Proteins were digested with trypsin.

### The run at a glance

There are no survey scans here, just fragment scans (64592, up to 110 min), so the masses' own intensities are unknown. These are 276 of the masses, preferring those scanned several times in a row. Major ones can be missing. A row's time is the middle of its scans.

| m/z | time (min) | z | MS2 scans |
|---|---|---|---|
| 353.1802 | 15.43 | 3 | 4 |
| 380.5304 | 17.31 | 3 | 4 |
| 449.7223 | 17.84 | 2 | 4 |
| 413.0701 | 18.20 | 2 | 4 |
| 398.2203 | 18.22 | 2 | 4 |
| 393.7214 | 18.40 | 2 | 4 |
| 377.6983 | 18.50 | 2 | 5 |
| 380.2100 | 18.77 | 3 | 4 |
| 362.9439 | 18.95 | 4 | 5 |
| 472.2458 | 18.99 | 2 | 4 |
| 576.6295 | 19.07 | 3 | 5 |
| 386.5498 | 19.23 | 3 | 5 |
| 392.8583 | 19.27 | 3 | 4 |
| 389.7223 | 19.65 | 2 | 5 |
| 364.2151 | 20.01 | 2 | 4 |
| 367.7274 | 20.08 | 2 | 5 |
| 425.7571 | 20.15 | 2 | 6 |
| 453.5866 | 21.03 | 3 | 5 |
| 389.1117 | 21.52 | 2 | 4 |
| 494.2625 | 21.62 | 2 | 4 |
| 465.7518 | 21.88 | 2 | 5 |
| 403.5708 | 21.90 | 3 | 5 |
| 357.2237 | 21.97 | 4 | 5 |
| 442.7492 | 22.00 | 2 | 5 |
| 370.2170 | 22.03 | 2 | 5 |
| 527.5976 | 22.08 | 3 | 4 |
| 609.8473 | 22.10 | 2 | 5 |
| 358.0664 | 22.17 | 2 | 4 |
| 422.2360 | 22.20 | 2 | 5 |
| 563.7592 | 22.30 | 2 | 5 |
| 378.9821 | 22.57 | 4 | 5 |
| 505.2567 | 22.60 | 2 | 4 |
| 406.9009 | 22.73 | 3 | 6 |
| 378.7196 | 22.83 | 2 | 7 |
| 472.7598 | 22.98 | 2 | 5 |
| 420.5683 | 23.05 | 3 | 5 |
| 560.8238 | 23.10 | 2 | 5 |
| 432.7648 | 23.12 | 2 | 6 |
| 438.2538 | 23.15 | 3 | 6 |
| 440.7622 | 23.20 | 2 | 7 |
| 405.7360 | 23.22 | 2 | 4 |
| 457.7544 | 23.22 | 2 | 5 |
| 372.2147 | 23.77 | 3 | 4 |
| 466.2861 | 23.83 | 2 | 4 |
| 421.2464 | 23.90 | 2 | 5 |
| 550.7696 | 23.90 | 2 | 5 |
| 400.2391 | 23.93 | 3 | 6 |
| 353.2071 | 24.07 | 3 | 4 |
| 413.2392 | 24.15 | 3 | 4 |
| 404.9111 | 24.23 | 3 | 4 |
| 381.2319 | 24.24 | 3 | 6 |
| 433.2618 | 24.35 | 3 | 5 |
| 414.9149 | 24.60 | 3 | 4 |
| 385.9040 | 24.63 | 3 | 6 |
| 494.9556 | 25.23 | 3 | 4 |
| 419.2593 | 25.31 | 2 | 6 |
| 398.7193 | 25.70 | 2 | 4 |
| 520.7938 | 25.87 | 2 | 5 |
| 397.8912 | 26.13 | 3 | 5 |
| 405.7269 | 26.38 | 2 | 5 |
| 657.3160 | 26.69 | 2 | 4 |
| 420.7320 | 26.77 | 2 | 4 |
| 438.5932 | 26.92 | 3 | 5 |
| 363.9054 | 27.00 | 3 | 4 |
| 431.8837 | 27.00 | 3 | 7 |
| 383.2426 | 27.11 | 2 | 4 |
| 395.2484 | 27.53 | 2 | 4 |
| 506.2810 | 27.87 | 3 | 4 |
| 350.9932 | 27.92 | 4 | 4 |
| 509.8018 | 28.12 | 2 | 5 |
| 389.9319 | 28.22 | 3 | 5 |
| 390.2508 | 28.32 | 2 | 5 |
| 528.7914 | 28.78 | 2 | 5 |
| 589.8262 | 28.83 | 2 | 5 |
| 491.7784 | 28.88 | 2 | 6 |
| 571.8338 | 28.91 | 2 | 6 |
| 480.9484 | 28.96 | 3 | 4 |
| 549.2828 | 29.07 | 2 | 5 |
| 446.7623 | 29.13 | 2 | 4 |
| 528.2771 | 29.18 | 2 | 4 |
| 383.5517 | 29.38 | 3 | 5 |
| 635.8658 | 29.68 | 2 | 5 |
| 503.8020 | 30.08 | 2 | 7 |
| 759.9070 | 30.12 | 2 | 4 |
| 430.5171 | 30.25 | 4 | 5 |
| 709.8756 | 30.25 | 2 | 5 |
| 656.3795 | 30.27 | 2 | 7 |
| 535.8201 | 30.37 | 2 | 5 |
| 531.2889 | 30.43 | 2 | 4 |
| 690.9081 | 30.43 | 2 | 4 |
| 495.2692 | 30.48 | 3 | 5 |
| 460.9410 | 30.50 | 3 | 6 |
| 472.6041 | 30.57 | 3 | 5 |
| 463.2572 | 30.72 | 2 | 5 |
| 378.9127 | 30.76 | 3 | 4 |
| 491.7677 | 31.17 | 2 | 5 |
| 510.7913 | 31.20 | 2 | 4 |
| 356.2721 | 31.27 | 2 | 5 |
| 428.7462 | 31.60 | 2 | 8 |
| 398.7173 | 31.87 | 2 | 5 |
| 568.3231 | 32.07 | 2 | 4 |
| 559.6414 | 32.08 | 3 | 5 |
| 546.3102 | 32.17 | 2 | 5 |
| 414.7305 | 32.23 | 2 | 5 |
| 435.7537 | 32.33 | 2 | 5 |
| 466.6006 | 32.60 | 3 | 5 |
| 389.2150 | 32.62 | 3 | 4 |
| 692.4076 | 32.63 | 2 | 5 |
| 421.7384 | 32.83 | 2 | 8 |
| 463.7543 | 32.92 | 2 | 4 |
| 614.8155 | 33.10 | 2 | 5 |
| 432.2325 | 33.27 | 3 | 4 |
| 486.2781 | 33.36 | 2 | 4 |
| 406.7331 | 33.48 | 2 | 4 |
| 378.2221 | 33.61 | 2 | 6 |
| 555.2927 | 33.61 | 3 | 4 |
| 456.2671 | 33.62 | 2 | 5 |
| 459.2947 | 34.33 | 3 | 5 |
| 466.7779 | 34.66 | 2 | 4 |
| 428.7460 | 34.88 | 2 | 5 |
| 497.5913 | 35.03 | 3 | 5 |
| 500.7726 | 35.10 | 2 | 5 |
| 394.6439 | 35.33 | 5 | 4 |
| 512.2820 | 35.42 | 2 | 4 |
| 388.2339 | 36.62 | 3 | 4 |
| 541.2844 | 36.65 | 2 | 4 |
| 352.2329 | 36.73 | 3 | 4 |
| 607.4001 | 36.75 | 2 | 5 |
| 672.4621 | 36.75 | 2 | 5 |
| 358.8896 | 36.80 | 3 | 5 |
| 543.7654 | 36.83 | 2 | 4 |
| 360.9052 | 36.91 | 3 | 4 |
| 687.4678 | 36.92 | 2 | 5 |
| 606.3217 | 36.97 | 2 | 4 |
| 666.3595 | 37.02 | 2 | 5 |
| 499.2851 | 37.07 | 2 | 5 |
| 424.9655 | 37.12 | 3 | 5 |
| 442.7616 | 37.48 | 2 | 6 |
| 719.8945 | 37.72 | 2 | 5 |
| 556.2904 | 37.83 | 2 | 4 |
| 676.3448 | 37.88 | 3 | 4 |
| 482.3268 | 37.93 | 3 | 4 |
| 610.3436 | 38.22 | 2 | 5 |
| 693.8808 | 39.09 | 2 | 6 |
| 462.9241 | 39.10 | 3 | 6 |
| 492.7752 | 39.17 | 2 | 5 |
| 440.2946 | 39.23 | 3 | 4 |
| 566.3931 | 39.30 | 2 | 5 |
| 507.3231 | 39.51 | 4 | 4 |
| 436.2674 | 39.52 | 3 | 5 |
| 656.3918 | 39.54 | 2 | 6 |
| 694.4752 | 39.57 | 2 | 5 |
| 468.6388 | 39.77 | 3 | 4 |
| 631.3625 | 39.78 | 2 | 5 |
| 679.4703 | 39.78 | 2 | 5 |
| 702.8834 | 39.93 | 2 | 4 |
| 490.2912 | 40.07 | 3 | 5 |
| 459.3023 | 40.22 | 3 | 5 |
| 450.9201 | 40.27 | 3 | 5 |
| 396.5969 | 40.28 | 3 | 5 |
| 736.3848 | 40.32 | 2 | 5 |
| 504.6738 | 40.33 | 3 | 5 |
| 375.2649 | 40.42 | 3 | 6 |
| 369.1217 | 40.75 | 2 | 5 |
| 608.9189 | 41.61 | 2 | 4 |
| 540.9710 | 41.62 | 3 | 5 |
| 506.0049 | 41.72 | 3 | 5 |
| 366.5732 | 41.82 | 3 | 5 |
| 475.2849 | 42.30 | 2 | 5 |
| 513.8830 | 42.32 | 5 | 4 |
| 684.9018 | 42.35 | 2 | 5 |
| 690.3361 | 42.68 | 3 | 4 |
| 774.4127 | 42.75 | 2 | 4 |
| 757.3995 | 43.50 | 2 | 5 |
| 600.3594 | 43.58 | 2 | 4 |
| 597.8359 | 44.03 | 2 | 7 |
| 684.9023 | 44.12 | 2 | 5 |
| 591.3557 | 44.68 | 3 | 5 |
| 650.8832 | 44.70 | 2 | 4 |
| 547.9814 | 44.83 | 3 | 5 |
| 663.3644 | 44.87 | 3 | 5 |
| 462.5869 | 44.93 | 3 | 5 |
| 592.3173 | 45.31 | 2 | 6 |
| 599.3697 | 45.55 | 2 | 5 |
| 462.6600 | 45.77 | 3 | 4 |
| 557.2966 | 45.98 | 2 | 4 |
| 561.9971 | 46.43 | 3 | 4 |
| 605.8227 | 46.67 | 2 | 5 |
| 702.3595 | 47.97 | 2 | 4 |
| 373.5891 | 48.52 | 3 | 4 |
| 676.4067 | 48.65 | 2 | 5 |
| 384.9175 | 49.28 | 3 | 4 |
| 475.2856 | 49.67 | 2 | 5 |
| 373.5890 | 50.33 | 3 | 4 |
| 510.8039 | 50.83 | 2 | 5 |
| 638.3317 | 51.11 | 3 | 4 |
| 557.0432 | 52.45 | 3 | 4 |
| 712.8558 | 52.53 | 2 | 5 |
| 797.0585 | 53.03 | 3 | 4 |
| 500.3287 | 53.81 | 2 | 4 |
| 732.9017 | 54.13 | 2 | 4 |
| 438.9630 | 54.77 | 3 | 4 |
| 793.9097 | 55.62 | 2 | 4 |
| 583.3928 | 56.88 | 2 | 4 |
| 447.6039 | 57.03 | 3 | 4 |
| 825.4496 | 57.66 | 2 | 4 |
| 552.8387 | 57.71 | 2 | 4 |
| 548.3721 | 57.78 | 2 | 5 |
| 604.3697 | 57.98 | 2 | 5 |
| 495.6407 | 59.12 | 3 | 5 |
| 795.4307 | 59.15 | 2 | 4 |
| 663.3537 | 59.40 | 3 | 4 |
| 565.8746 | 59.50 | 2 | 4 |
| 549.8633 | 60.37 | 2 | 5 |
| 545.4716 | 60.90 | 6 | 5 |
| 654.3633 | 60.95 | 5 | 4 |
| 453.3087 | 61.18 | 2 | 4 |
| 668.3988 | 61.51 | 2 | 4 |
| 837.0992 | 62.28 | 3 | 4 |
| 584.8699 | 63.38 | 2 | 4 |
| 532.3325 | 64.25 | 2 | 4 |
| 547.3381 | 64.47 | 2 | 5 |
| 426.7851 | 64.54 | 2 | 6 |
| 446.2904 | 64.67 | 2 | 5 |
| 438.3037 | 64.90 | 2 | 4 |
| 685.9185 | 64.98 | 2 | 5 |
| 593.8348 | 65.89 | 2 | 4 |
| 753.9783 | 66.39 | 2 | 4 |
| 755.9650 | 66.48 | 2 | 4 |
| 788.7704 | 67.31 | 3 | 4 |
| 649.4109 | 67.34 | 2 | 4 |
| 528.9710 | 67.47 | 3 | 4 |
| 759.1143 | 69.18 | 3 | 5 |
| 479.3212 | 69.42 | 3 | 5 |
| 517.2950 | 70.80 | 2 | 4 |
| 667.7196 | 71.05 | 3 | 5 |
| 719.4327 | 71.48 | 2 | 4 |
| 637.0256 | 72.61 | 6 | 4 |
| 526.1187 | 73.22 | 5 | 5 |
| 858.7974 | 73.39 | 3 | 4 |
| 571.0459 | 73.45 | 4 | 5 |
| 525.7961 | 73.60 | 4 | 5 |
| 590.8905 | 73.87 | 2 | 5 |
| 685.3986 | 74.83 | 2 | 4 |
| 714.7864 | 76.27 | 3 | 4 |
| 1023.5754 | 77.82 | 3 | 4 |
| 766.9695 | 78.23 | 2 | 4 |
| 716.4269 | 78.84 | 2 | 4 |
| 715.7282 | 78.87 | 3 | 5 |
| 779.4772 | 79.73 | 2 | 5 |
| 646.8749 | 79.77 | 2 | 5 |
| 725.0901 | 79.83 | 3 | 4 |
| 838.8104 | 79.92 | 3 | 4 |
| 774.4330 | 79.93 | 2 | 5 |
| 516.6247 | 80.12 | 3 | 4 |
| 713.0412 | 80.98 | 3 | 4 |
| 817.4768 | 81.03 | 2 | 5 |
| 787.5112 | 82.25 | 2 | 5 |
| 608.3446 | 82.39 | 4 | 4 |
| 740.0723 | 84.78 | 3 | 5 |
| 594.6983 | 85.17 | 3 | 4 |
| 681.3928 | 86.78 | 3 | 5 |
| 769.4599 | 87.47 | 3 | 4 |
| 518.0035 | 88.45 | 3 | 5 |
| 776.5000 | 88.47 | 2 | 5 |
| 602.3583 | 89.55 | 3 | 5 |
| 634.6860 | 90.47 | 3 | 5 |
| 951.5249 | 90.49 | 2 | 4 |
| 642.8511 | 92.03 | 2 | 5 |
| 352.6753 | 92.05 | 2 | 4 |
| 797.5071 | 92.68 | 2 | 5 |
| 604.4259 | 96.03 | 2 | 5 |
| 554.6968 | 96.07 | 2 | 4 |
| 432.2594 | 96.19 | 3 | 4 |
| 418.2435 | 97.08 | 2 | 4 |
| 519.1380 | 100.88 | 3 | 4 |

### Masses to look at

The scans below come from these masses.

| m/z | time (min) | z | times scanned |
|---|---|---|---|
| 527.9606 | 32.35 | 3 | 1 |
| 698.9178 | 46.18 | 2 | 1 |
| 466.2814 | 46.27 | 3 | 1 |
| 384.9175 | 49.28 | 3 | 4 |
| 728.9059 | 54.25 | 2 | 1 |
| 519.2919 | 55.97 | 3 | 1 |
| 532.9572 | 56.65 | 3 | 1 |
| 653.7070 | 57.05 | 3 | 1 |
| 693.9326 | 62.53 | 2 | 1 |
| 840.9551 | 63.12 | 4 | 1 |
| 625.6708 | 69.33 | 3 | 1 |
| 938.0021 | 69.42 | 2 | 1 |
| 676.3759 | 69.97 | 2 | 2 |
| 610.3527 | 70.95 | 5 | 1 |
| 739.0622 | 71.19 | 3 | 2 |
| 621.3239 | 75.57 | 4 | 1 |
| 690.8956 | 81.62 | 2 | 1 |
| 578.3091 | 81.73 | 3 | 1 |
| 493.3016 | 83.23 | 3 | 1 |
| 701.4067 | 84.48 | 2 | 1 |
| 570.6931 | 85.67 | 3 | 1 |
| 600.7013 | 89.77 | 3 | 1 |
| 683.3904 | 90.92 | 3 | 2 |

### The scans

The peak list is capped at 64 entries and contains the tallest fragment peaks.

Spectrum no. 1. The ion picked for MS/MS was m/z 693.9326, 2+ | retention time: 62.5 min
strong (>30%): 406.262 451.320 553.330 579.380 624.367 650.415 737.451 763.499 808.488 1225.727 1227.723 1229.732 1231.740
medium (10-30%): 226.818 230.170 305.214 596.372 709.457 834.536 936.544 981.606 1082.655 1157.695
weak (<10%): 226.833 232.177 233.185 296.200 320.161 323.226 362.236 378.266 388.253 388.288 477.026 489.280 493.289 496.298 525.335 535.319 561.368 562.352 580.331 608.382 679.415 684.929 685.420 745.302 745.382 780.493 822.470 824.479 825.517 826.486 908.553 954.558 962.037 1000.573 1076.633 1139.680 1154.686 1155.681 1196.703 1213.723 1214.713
Possible sequences:
1) (tmtpro)-TFALAQK(tmtpro): confident, 99%
Interpreted peaks: 451.32 -> y1+; 579.38 -> y2+; 650.42 -> y3+; 763.50 -> y4+; 834.54 -> y5+; 981.61 -> y6+; 406.26 -> b1+; 553.33 -> b2+; 624.37 -> b3+; 737.45 -> b4+; 808.49 -> b5+; 936.54 -> b6+; 561.37 -> y2-H2O+; 562.35 -> y2-NH3+; 535.32 -> b2-H2O+; 378.27 -> a1+; 525.34 -> a2+; 596.37 -> a3+; 709.46 -> a4+; 780.49 -> a5+; 908.55 -> a6+; 684.93 -> precursor-H2O++; 685.42 -> precursor-NH3++; 305.21 -> cleaved tag

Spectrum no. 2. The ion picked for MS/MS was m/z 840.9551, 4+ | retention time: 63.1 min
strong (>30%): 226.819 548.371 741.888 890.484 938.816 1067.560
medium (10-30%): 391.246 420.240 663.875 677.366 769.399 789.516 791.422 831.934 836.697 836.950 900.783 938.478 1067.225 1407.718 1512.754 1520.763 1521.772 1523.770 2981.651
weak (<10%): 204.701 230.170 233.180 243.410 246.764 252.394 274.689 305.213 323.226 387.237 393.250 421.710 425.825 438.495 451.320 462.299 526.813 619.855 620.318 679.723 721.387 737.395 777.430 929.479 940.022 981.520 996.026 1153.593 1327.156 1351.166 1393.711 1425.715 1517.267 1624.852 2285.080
Possible sequences:
1) (tmtpro)-DAEK(tmtpro)WDEVPQIDRDHEGALPK(tmtpro): confident, 99%
Interpreted peaks: 451.32 -> y1+; 548.37 -> y2+; 274.69 -> y2++; 789.52 -> y5+; 663.88 -> y9++; 721.39 -> y10++; 890.48 -> y13++; 940.02 -> y14++; 420.24 -> b1+; 620.32 -> b3+; 526.81 -> b4++; 619.86 -> b5++; 677.37 -> b6++; 741.89 -> b7++; 791.42 -> b8++; 1153.59 -> b14++; 769.40 -> b14+++; 900.78 -> b18+++; 938.48 -> b19+++; 996.03 -> y15-NH3++; 836.70 -> precursor-NH3++++; 305.21 -> cleaved tag; 836.95 -> precursor-NH3++++ isotope; 938.82 -> b19+++ isotope

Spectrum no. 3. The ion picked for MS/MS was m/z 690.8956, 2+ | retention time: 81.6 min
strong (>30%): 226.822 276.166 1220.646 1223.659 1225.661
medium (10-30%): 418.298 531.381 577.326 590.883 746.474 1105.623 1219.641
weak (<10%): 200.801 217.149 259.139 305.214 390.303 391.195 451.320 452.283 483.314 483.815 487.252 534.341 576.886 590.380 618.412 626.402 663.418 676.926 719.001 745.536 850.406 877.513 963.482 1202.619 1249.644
Possible sequences:
1) (tmtpro)-LLSQMLDTR: confident, 99%
Interpreted peaks: 276.17 -> y2+; 391.20 -> y3+; 850.41 -> y7+; 963.48 -> y8+; 418.30 -> b1+; 531.38 -> b2+; 618.41 -> b3+; 746.47 -> b4+; 877.51 -> b5+; 1105.62 -> b7+; 259.14 -> y2-NH3+; 487.25 -> y4-NH3+; 390.30 -> a1+; 305.21 -> cleaved tag

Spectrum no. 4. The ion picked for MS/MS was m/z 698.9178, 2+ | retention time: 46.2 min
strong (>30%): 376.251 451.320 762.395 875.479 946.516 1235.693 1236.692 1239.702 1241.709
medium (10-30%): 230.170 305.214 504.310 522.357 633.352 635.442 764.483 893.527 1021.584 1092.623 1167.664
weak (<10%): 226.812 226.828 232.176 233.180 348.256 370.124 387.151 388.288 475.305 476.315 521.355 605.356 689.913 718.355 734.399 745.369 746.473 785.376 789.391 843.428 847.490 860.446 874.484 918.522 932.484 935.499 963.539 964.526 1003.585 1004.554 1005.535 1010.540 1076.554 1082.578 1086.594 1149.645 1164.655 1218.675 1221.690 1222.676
Possible sequences:
1) (tmtpro)-AQEELAK(tmtpro): confident, 99%
Interpreted peaks: 451.32 -> y1+; 522.36 -> y2+; 635.44 -> y3+; 764.48 -> y4+; 893.53 -> y5+; 1021.58 -> y6+; 376.25 -> b1+; 504.31 -> b2+; 633.35 -> b3+; 762.40 -> b4+; 875.48 -> b5+; 946.52 -> b6+; 746.47 -> y4-H2O+; 1004.55 -> y6-NH3+; 745.37 -> b4-NH3+; 348.26 -> a1+; 476.32 -> a2+; 605.36 -> a3+; 734.40 -> a4+; 847.49 -> a5+; 918.52 -> a6+; 689.91 -> precursor-H2O++; 387.15 -> int. QEE; 305.21 -> cleaved tag

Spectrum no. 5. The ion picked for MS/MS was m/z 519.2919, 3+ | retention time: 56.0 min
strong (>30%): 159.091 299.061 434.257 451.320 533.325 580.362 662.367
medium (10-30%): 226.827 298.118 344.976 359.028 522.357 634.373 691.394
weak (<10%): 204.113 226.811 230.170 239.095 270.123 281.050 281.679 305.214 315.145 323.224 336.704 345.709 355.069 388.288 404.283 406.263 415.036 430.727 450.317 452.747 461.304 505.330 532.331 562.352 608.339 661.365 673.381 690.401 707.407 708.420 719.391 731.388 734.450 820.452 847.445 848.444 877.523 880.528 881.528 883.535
Possible sequences:
1) (tmtpro)-EVEWQEK(tmtpro): confident, 99%
Interpreted peaks: 451.32 -> y1+; 580.36 -> y2+; 708.42 -> y3+; 434.26 -> b1+; 533.33 -> b2+; 662.37 -> b3+; 848.44 -> b4+; 562.35 -> y2-H2O+; 281.68 -> y2-H2O++; 691.39 -> y3-NH3+; 345.71 -> y3-H2O++; 406.26 -> a1+; 505.33 -> a2+; 634.37 -> a3+; 820.45 -> a4+; 315.15 -> int. WQ; 159.09 -> immonium W; 305.21 -> cleaved tag

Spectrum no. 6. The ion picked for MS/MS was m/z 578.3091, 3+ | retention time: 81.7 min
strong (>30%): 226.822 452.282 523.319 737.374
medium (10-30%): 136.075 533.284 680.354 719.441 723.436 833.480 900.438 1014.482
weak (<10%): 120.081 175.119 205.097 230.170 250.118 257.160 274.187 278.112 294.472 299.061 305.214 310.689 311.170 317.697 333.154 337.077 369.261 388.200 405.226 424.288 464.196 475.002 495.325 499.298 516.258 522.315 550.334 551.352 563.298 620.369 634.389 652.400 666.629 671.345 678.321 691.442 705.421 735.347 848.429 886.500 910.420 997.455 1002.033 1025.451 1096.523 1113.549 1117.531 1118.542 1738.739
Possible sequences:
1) (tmtpro)-FAPVNYGFQMVR: confident, 99%
Interpreted peaks: 175.12 -> y1+; 274.19 -> y2+; 405.23 -> y3+; 533.28 -> y4+; 680.35 -> y5+; 737.37 -> y6+; 900.44 -> y7+; 1014.48 -> y8+; 1113.55 -> y9+; 452.28 -> b1+; 523.32 -> b2+; 620.37 -> b3+; 719.44 -> b4+; 833.48 -> b5+; 257.16 -> y2-NH3+; 388.20 -> y3-NH3+; 516.26 -> y4-NH3+; 997.46 -> y8-NH3+; 1096.52 -> y9-NH3+; 424.29 -> a1+; 495.33 -> a2+; 691.44 -> a4+; 205.10 -> int. GF; 250.12 -> int. NY-CO; 278.11 -> int. NY; 311.17 -> int. PVN; 333.15 -> int. GFQ; 464.20 -> int. GFQM; 678.32 -> int. PVNYGF; 120.08 -> immonium F; 136.08 -> immonium Y; 305.21 -> cleaved tag

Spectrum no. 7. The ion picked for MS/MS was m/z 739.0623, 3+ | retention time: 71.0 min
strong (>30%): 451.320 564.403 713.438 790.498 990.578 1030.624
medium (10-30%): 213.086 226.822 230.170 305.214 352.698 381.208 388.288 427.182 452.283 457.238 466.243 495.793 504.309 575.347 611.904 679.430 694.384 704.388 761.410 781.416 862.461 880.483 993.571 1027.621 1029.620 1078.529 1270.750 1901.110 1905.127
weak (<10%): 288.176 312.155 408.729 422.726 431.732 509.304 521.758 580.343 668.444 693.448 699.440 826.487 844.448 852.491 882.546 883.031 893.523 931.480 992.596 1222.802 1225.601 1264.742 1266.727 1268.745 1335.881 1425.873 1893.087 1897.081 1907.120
Possible sequences:
1) (tmtpro)-GAAAEGTSEFPDVDLK(tmtpro): confident, 99%
Interpreted peaks: 451.32 -> y1+; 564.40 -> y2+; 679.43 -> y3+; 893.52 -> y5+; 990.58 -> y6+; 495.79 -> y6++; 504.31 -> b3+; 575.35 -> b4+; 704.39 -> b5+; 761.41 -> b6+; 862.46 -> b7+; 1078.53 -> b9+; 1225.60 -> b10+; 844.45 -> b7-H2O+; 931.48 -> b8-H2O+; 312.16 -> int. PDV; 427.18 -> int. PDVD; 305.21 -> cleaved tag

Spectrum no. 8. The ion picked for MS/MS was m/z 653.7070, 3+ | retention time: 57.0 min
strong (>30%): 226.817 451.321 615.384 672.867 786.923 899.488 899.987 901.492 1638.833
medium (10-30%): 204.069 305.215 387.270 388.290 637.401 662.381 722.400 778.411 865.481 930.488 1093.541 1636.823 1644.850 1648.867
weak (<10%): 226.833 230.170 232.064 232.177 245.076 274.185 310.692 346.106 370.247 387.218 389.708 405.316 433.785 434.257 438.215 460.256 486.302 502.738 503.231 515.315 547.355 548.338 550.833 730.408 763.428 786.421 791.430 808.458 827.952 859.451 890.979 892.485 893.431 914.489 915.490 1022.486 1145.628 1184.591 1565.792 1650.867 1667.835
Possible sequences:
1) (tmtpro)-EK(tmtpro)YAEDVEIVR: confident, 99%
Interpreted peaks: 274.19 -> y2+; 387.27 -> y3+; 615.38 -> y5+; 730.41 -> y6+; 859.45 -> y7+; 930.49 -> y8+; 1093.54 -> y9+; 763.43 -> y10++; 434.26 -> b1+; 433.79 -> b2++; 515.32 -> b3++; 550.83 -> b4++; 672.87 -> b6++; 722.40 -> b7++; 786.92 -> b8++; 370.25 -> y3-NH3+; 778.41 -> b8-NH3++; 305.22 -> cleaved tag

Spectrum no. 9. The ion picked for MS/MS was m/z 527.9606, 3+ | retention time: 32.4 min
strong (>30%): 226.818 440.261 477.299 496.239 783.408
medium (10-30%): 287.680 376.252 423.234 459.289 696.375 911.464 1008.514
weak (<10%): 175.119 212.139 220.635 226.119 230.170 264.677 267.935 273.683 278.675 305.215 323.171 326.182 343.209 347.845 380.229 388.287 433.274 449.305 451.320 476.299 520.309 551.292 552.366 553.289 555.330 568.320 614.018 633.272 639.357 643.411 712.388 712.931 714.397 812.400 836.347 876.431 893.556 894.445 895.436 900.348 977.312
Possible sequences:
1) (tmtpro)-ATPPQSGAQPPAR: confident, 99%
Interpreted peaks: 175.12 -> y1+; 343.21 -> y3+; 440.26 -> y4+; 220.64 -> y4++; 568.32 -> y5+; 639.36 -> y6+; 696.38 -> y7+; 783.41 -> y8+; 911.46 -> y9+; 1008.51 -> y10+; 553.29 -> y11++; 376.25 -> b1+; 477.30 -> b2+; 326.18 -> y3-NH3+; 423.23 -> y4-NH3+; 551.29 -> y5-NH3+; 894.45 -> y9-NH3+; 459.29 -> b2-H2O+; 449.31 -> a2+; 226.12 -> int. PQ; 323.17 -> int. PPQ; 305.22 -> cleaved tag

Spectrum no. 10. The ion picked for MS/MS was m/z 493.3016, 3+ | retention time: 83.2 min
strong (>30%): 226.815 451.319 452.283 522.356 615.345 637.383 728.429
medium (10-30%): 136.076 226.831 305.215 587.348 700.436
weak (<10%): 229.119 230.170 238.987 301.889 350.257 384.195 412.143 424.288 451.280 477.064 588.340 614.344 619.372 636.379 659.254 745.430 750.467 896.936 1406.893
Possible sequences:
1) (tmtpro)-FYLLDAK(tmtpro): likely, 65%
2) (tmtpro)-FYLIDAK(tmtpro): unlikely, 35%
Leucine and isoleucine cannot be told apart here.
Interpreted peaks (first sequence): 451.32 -> y1+; 522.36 -> y2+; 637.38 -> y3+; 750.47 -> y4+; 452.28 -> b1+; 615.35 -> b2+; 728.43 -> b3+; 619.37 -> y3-H2O+; 424.29 -> a1+; 587.35 -> a2+; 700.44 -> a3+; 229.12 -> int. LD; 136.08 -> immonium Y; 305.22 -> cleaved tag

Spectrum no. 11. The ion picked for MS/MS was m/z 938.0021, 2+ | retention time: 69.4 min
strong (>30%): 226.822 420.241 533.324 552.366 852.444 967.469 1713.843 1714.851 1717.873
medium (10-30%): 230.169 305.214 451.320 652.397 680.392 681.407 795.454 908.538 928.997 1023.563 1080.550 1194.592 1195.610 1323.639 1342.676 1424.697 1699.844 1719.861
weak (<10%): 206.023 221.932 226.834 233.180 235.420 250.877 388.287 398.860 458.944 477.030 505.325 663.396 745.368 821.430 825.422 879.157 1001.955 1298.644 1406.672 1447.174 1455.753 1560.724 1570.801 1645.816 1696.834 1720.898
Possible sequences:
1) (tmtpro)-DIFGDDINETK(tmtpro): confident, 99%
Interpreted peaks: 451.32 -> y1+; 552.37 -> y2+; 681.41 -> y3+; 795.45 -> y4+; 908.54 -> y5+; 1023.56 -> y6+; 1195.61 -> y8+; 1342.68 -> y9+; 1455.75 -> y10+; 420.24 -> b1+; 533.32 -> b2+; 680.39 -> b3+; 852.44 -> b5+; 967.47 -> b6+; 1080.55 -> b7+; 1194.59 -> b8+; 1323.64 -> b9+; 1424.70 -> b10+; 663.40 -> y3-H2O+; 1406.67 -> b10-H2O+; 505.33 -> a2+; 652.40 -> a3+; 929.00 -> precursor-H2O++; 305.21 -> cleaved tag

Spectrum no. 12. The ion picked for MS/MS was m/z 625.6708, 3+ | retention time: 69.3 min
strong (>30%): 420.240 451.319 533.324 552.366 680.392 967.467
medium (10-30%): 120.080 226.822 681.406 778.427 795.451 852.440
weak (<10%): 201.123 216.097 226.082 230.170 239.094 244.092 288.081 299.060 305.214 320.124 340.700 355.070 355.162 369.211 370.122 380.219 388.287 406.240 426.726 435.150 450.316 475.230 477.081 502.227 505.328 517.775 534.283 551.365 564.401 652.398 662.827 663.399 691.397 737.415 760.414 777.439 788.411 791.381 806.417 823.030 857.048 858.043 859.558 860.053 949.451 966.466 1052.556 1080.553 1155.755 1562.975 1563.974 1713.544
Same neutral mass as scan 11, at another charge and at about the same time. Shared peaks include scan 11's b3+, b5+, b6+, b7+, y1+, y2+, y3+ and y4+.
Possible sequences:
1) (tmtpro)-DIFGDDINETK(tmtpro): confident, 99%
Interpreted peaks: 451.32 -> y1+; 552.37 -> y2+; 681.41 -> y3+; 795.45 -> y4+; 420.24 -> b1+; 533.32 -> b2+; 680.39 -> b3+; 737.42 -> b4+; 852.44 -> b5+; 967.47 -> b6+; 1080.55 -> b7+; 663.40 -> y3-H2O+; 777.44 -> y4-H2O+; 778.43 -> y4-NH3+; 949.45 -> b6-H2O+; 505.33 -> a2+; 652.40 -> a3+; 1052.56 -> a7+; 216.10 -> int. NE-CO; 226.08 -> int. NE-H2O; 244.09 -> int. NE; 288.08 -> int. GDD; 320.12 -> int. FGD; 435.15 -> int. FGDD; 120.08 -> immonium F; 305.21 -> cleaved tag

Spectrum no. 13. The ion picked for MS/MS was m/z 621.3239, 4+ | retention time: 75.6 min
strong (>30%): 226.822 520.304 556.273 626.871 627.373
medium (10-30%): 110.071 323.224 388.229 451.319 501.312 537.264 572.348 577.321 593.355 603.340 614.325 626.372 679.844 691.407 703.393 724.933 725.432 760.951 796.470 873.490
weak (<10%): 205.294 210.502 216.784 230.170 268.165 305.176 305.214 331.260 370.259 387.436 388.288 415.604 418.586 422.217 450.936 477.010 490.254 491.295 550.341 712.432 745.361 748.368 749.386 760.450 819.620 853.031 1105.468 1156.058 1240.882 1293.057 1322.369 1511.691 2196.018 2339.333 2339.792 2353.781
Possible sequences:
1) (tmtpro)-WSLVGEHNMHNGLMAIAAAR: confident, 99%
Interpreted peaks: 388.23 -> y4+; 501.31 -> y5+; 572.35 -> y6+; 703.39 -> y7+; 873.49 -> y9+; 491.30 -> b1+; 691.41 -> b3+; 614.33 -> b8++; 679.84 -> b9++; 748.37 -> b10++; 537.26 -> b11+++; 556.27 -> b12+++; 745.36 -> y14-NH3++; 110.07 -> immonium H; 305.21 -> cleaved tag

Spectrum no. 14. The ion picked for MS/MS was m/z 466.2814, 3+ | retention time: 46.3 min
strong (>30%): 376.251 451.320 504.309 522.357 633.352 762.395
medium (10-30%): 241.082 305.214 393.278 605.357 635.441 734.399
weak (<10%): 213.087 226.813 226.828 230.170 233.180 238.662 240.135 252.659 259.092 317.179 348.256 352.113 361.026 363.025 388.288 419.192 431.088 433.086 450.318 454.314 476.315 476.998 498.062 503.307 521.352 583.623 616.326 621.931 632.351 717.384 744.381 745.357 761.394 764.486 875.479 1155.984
The same neutral mass as scan 4, at another charge and at about the same time. The peaks in common include scan 4's b2+, b3+, b4+, b5+, y1+, y2+, y3+ and y4+.
Possible sequences:
1) (tmtpro)-AQEELAK(tmtpro): confident, 98%
Interpreted peaks: 451.32 -> y1+; 522.36 -> y2+; 635.44 -> y3+; 764.49 -> y4+; 376.25 -> b1+; 504.31 -> b2+; 633.35 -> b3+; 762.40 -> b4+; 875.48 -> b5+; 616.33 -> b3-NH3+; 744.38 -> b4-H2O+; 348.26 -> a1+; 476.32 -> a2+; 605.36 -> a3+; 734.40 -> a4+; 241.08 -> int. EE-H2O; 259.09 -> int. EE; 305.21 -> cleaved tag

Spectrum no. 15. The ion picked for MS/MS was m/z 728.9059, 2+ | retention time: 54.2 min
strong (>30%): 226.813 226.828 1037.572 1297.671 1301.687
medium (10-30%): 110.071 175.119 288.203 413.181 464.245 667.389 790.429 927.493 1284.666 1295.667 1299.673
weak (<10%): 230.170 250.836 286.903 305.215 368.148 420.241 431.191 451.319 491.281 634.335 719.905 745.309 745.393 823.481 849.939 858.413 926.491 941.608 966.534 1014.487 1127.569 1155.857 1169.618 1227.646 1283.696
Possible sequences:
1) (tmtpro)-DALGEHILER: probable, 90%
Interpreted peaks: 175.12 -> y1+; 667.39 -> y5+; 966.53 -> y8+; 1037.57 -> y9+; 420.24 -> b1+; 491.28 -> b2+; 790.43 -> b5+; 927.49 -> b6+; 464.25 -> b6++; 719.91 -> precursor-H2O++; 110.07 -> immonium H; 305.22 -> cleaved tag

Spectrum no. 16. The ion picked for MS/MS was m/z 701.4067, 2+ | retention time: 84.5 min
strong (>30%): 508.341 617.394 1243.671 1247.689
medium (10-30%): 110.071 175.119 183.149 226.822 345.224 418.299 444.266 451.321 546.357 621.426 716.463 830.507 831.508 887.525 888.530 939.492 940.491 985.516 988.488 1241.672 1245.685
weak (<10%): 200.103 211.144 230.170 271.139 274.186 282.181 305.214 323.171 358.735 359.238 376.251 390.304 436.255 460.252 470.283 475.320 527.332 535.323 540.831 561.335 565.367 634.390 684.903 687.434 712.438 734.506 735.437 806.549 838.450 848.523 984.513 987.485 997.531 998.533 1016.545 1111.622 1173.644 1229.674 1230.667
Possible sequences:
1) (tmtpro)-LFFESSLVR: probable, 90%
Interpreted peaks: 175.12 -> y1+; 274.19 -> y2+; 561.34 -> y5+; 984.51 -> y8+; 418.30 -> b1+; 565.37 -> b2+; 712.44 -> b3+; 997.53 -> b6-H2O+; 390.30 -> a1+; 305.21 -> cleaved tag
Likely also present: (tmtpro)-AVAAVNGPIAQALIGK(tmtpro), 3+, precursor 701.10. Ions: 451.32 -> y1+; 475.32 -> b2+; 508.34 -> y2+; 546.36 -> b3+; 617.39 -> b4+; 621.43 -> y3+; 716.46 -> b5+; 734.51 -> y4+; 830.51 -> b6+; 887.53 -> b7+

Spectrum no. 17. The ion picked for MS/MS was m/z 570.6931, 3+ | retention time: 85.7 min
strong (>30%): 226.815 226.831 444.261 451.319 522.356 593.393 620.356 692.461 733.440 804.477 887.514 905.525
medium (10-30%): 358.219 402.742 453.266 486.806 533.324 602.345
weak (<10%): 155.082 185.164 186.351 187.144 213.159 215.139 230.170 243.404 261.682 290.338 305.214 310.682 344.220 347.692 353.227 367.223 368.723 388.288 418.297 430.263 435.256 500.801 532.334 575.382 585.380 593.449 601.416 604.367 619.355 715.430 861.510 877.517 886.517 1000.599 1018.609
Possible sequences:
1) (tmtpro)-LDSLATIVAAK(tmtpro): confident, 99%
Interpreted peaks: 451.32 -> y1+; 522.36 -> y2+; 261.68 -> y2++; 593.39 -> y3+; 692.46 -> y4+; 418.30 -> b1+; 533.32 -> b2+; 620.36 -> b3+; 733.44 -> b4+; 804.48 -> b5+; 905.53 -> b6+; 1018.61 -> b7+; 575.38 -> y3-H2O+; 602.35 -> b3-H2O+; 715.43 -> b4-H2O+; 887.51 -> b6-H2O+; 1000.60 -> b7-H2O+; 185.16 -> int. IV-CO; 187.14 -> int. TI-CO; 213.16 -> int. IV; 215.14 -> int. TI; 305.21 -> cleaved tag

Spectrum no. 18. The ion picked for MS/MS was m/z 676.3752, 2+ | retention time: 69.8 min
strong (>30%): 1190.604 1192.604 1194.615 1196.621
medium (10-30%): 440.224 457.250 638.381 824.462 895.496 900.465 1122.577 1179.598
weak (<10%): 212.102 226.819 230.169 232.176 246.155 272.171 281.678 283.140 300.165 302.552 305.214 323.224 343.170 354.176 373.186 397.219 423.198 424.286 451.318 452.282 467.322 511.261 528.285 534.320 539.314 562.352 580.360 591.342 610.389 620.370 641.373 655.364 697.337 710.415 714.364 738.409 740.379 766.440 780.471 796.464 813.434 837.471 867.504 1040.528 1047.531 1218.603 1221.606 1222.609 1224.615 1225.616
Possible sequences:
1) (tmtpro)-FSVWAPNAR: confident, 99%
Interpreted peaks: 246.16 -> y2+; 457.25 -> y4+; 528.29 -> y5+; 714.36 -> y6+; 813.43 -> y7+; 900.47 -> y8+; 452.28 -> b1+; 539.31 -> b2+; 638.38 -> b3+; 824.46 -> b4+; 895.50 -> b5+; 343.17 -> y3-NH3+; 440.22 -> y4-NH3+; 511.26 -> y5-NH3+; 697.34 -> y6-NH3+; 620.37 -> b3-H2O+; 424.29 -> a1+; 610.39 -> a3+; 796.46 -> a4+; 867.50 -> a5+; 283.14 -> int. APN; 354.18 -> int. APNA; 373.19 -> int. SVW; 305.21 -> cleaved tag

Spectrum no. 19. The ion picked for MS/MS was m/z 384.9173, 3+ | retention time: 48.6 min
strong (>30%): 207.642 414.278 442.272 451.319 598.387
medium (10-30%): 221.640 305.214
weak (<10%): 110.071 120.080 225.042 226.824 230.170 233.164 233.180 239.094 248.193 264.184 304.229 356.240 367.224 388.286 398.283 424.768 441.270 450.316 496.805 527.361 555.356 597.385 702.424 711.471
Possible sequences:
1) ATRLLFK(tmtpro): likely, 65%
2) something else: unlikely, 35%
Interpreted peaks: 451.32 -> y1+; 598.39 -> y2+; 711.47 -> y3+; 356.24 -> y3++; 442.27 -> b4+; 221.64 -> b4++; 555.36 -> b5+; 702.42 -> b6+; 414.28 -> a4+; 527.36 -> a5+; 120.08 -> immonium F; 305.21 -> cleaved tag

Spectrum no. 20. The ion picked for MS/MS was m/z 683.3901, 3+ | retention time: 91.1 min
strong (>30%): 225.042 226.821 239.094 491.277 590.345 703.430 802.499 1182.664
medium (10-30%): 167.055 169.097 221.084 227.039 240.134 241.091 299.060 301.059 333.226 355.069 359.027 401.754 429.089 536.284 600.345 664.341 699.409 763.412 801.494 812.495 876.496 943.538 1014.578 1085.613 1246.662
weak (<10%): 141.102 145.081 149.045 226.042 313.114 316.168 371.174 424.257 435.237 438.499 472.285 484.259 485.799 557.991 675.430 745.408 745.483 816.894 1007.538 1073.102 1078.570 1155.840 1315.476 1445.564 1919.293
Possible sequences:
1) (tmtpro)-ADVIVPAAMLVQTIM(ox)R: confident, 99%
Interpreted peaks: 435.24 -> y3+; 536.28 -> y4+; 664.34 -> y5+; 763.41 -> y6+; 876.50 -> y7+; 1007.54 -> y8+; 1078.57 -> y9+; 1246.66 -> y11+; 491.28 -> b2+; 590.35 -> b3+; 703.43 -> b4+; 802.50 -> b5+; 472.29 -> y4-CH4SO+; 600.35 -> y5-CH4SO+; 699.41 -> y6-CH4SO+; 745.41 -> y6-H2O+; 812.50 -> y7-CH4SO+; 943.54 -> y8-CH4SO+; 1014.58 -> y9-CH4SO+; 1085.61 -> y10-CH4SO+; 1182.66 -> y11-CH4SO+; 675.43 -> a4+; 240.13 -> int. PAA; 316.17 -> int. AML; 371.17 -> int. PAAM; 484.26 -> int. PAAML

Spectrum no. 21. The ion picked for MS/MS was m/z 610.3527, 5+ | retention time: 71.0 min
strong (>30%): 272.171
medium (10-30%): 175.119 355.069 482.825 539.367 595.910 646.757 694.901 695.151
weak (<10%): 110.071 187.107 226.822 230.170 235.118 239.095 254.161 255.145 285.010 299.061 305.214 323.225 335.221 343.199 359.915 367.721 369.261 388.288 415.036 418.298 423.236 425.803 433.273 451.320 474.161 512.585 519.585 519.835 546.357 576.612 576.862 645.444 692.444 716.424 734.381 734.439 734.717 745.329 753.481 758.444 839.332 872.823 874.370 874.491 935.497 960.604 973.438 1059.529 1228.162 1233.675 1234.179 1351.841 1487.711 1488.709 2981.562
Possible sequences:
1) (tmtpro)-K(tmtpro)LNLLVTDK(tmtpro)HVEGWDDPR: confident, 99%
Interpreted peaks: 175.12 -> y1+; 272.17 -> y2+; 745.33 -> y6+; 874.37 -> y7+; 973.44 -> y8+; 369.26 -> b1++; 425.80 -> b2++; 482.83 -> b3++; 539.37 -> b4++; 595.91 -> b5++; 645.44 -> b6++; 753.48 -> b8++; 646.76 -> b9+++; 692.44 -> b10+++; 254.16 -> y2-H2O+; 255.15 -> y2-NH3+; 474.16 -> int. GWDD; 110.07 -> immonium H; 305.21 -> cleaved tag

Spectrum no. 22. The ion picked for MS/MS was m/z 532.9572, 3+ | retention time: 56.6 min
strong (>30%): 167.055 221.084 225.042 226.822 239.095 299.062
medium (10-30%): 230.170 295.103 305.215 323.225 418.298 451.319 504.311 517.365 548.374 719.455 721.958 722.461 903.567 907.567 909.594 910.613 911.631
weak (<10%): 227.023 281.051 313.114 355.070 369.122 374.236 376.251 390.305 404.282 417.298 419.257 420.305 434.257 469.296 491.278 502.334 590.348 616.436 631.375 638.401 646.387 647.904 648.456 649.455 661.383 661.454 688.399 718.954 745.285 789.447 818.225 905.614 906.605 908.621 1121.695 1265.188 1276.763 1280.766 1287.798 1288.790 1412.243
Possible sequences:
1) (tmtpro)-ADVAM(ox)TGEITLR: probable, 90%
Interpreted peaks: 502.33 -> y4+; 631.38 -> y5+; 688.40 -> y6+; 789.45 -> y7+; 376.25 -> b1+; 491.28 -> b2+; 590.35 -> b3+; 661.38 -> b4+; 305.22 -> cleaved tag

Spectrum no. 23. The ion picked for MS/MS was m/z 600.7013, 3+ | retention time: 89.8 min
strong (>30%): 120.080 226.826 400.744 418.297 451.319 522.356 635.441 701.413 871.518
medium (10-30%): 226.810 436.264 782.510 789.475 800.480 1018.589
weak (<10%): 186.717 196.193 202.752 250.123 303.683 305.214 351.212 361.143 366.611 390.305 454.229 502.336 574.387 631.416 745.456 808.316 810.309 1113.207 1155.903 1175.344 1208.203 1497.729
Possible sequences:
1) (tmtpro)-LPGEVAFFIAK(tmtpro): confident, 99%
Interpreted peaks: 451.32 -> y1+; 522.36 -> y2+; 635.44 -> y3+; 782.51 -> y4+; 418.30 -> b1+; 701.41 -> b4+; 800.48 -> b5+; 871.52 -> b6+; 1018.59 -> b7+; 390.31 -> a1+; 454.23 -> int. PGEVA; 120.08 -> immonium F; 305.21 -> cleaved tag

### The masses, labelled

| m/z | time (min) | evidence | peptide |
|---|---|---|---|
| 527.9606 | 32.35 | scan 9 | (tmtpro)-ATPPQSGAQPPAR |
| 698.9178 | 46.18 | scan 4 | (tmtpro)-AQEELAK(tmtpro) |
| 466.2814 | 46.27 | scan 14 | (tmtpro)-AQEELAK(tmtpro) |
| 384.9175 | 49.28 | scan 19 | ATRLLFK(tmtpro) (uncertain) |
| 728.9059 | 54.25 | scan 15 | (tmtpro)-DALGEHILER |
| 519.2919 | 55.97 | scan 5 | (tmtpro)-EVEWQEK(tmtpro) |
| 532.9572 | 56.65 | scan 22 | (tmtpro)-ADVAM(ox)TGEITLR |
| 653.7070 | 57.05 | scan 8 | (tmtpro)-EK(tmtpro)YAEDVEIVR |
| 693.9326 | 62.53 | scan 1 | (tmtpro)-TFALAQK(tmtpro) |
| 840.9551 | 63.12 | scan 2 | (tmtpro)-DAEK(tmtpro)WDEVPQIDRDHEGALPK(tmtpro) |
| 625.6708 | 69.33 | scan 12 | (tmtpro)-DIFGDDINETK(tmtpro) |
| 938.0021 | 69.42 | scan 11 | (tmtpro)-DIFGDDINETK(tmtpro) |
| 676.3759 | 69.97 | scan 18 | (tmtpro)-FSVWAPNAR |
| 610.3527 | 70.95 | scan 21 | (tmtpro)-K(tmtpro)LNLLVTDK(tmtpro)HVEGWDDPR |
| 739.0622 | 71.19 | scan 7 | (tmtpro)-GAAAEGTSEFPDVDLK(tmtpro) |
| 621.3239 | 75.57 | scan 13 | (tmtpro)-WSLVGEHNMHNGLMAIAAAR |
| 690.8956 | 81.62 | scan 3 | (tmtpro)-LLSQMLDTR |
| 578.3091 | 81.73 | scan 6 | (tmtpro)-FAPVNYGFQMVR |
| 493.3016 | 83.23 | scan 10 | (tmtpro)-FYLLDAK(tmtpro) (I or L uncertain) |
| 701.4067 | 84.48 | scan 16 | (tmtpro)-LFFESSLVR |
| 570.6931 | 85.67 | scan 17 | (tmtpro)-LDSLATIVAAK(tmtpro) |
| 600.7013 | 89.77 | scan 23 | (tmtpro)-LPGEVAFFIAK(tmtpro) |
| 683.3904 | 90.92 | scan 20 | (tmtpro)-ADVIVPAAMLVQTIM(ox)R |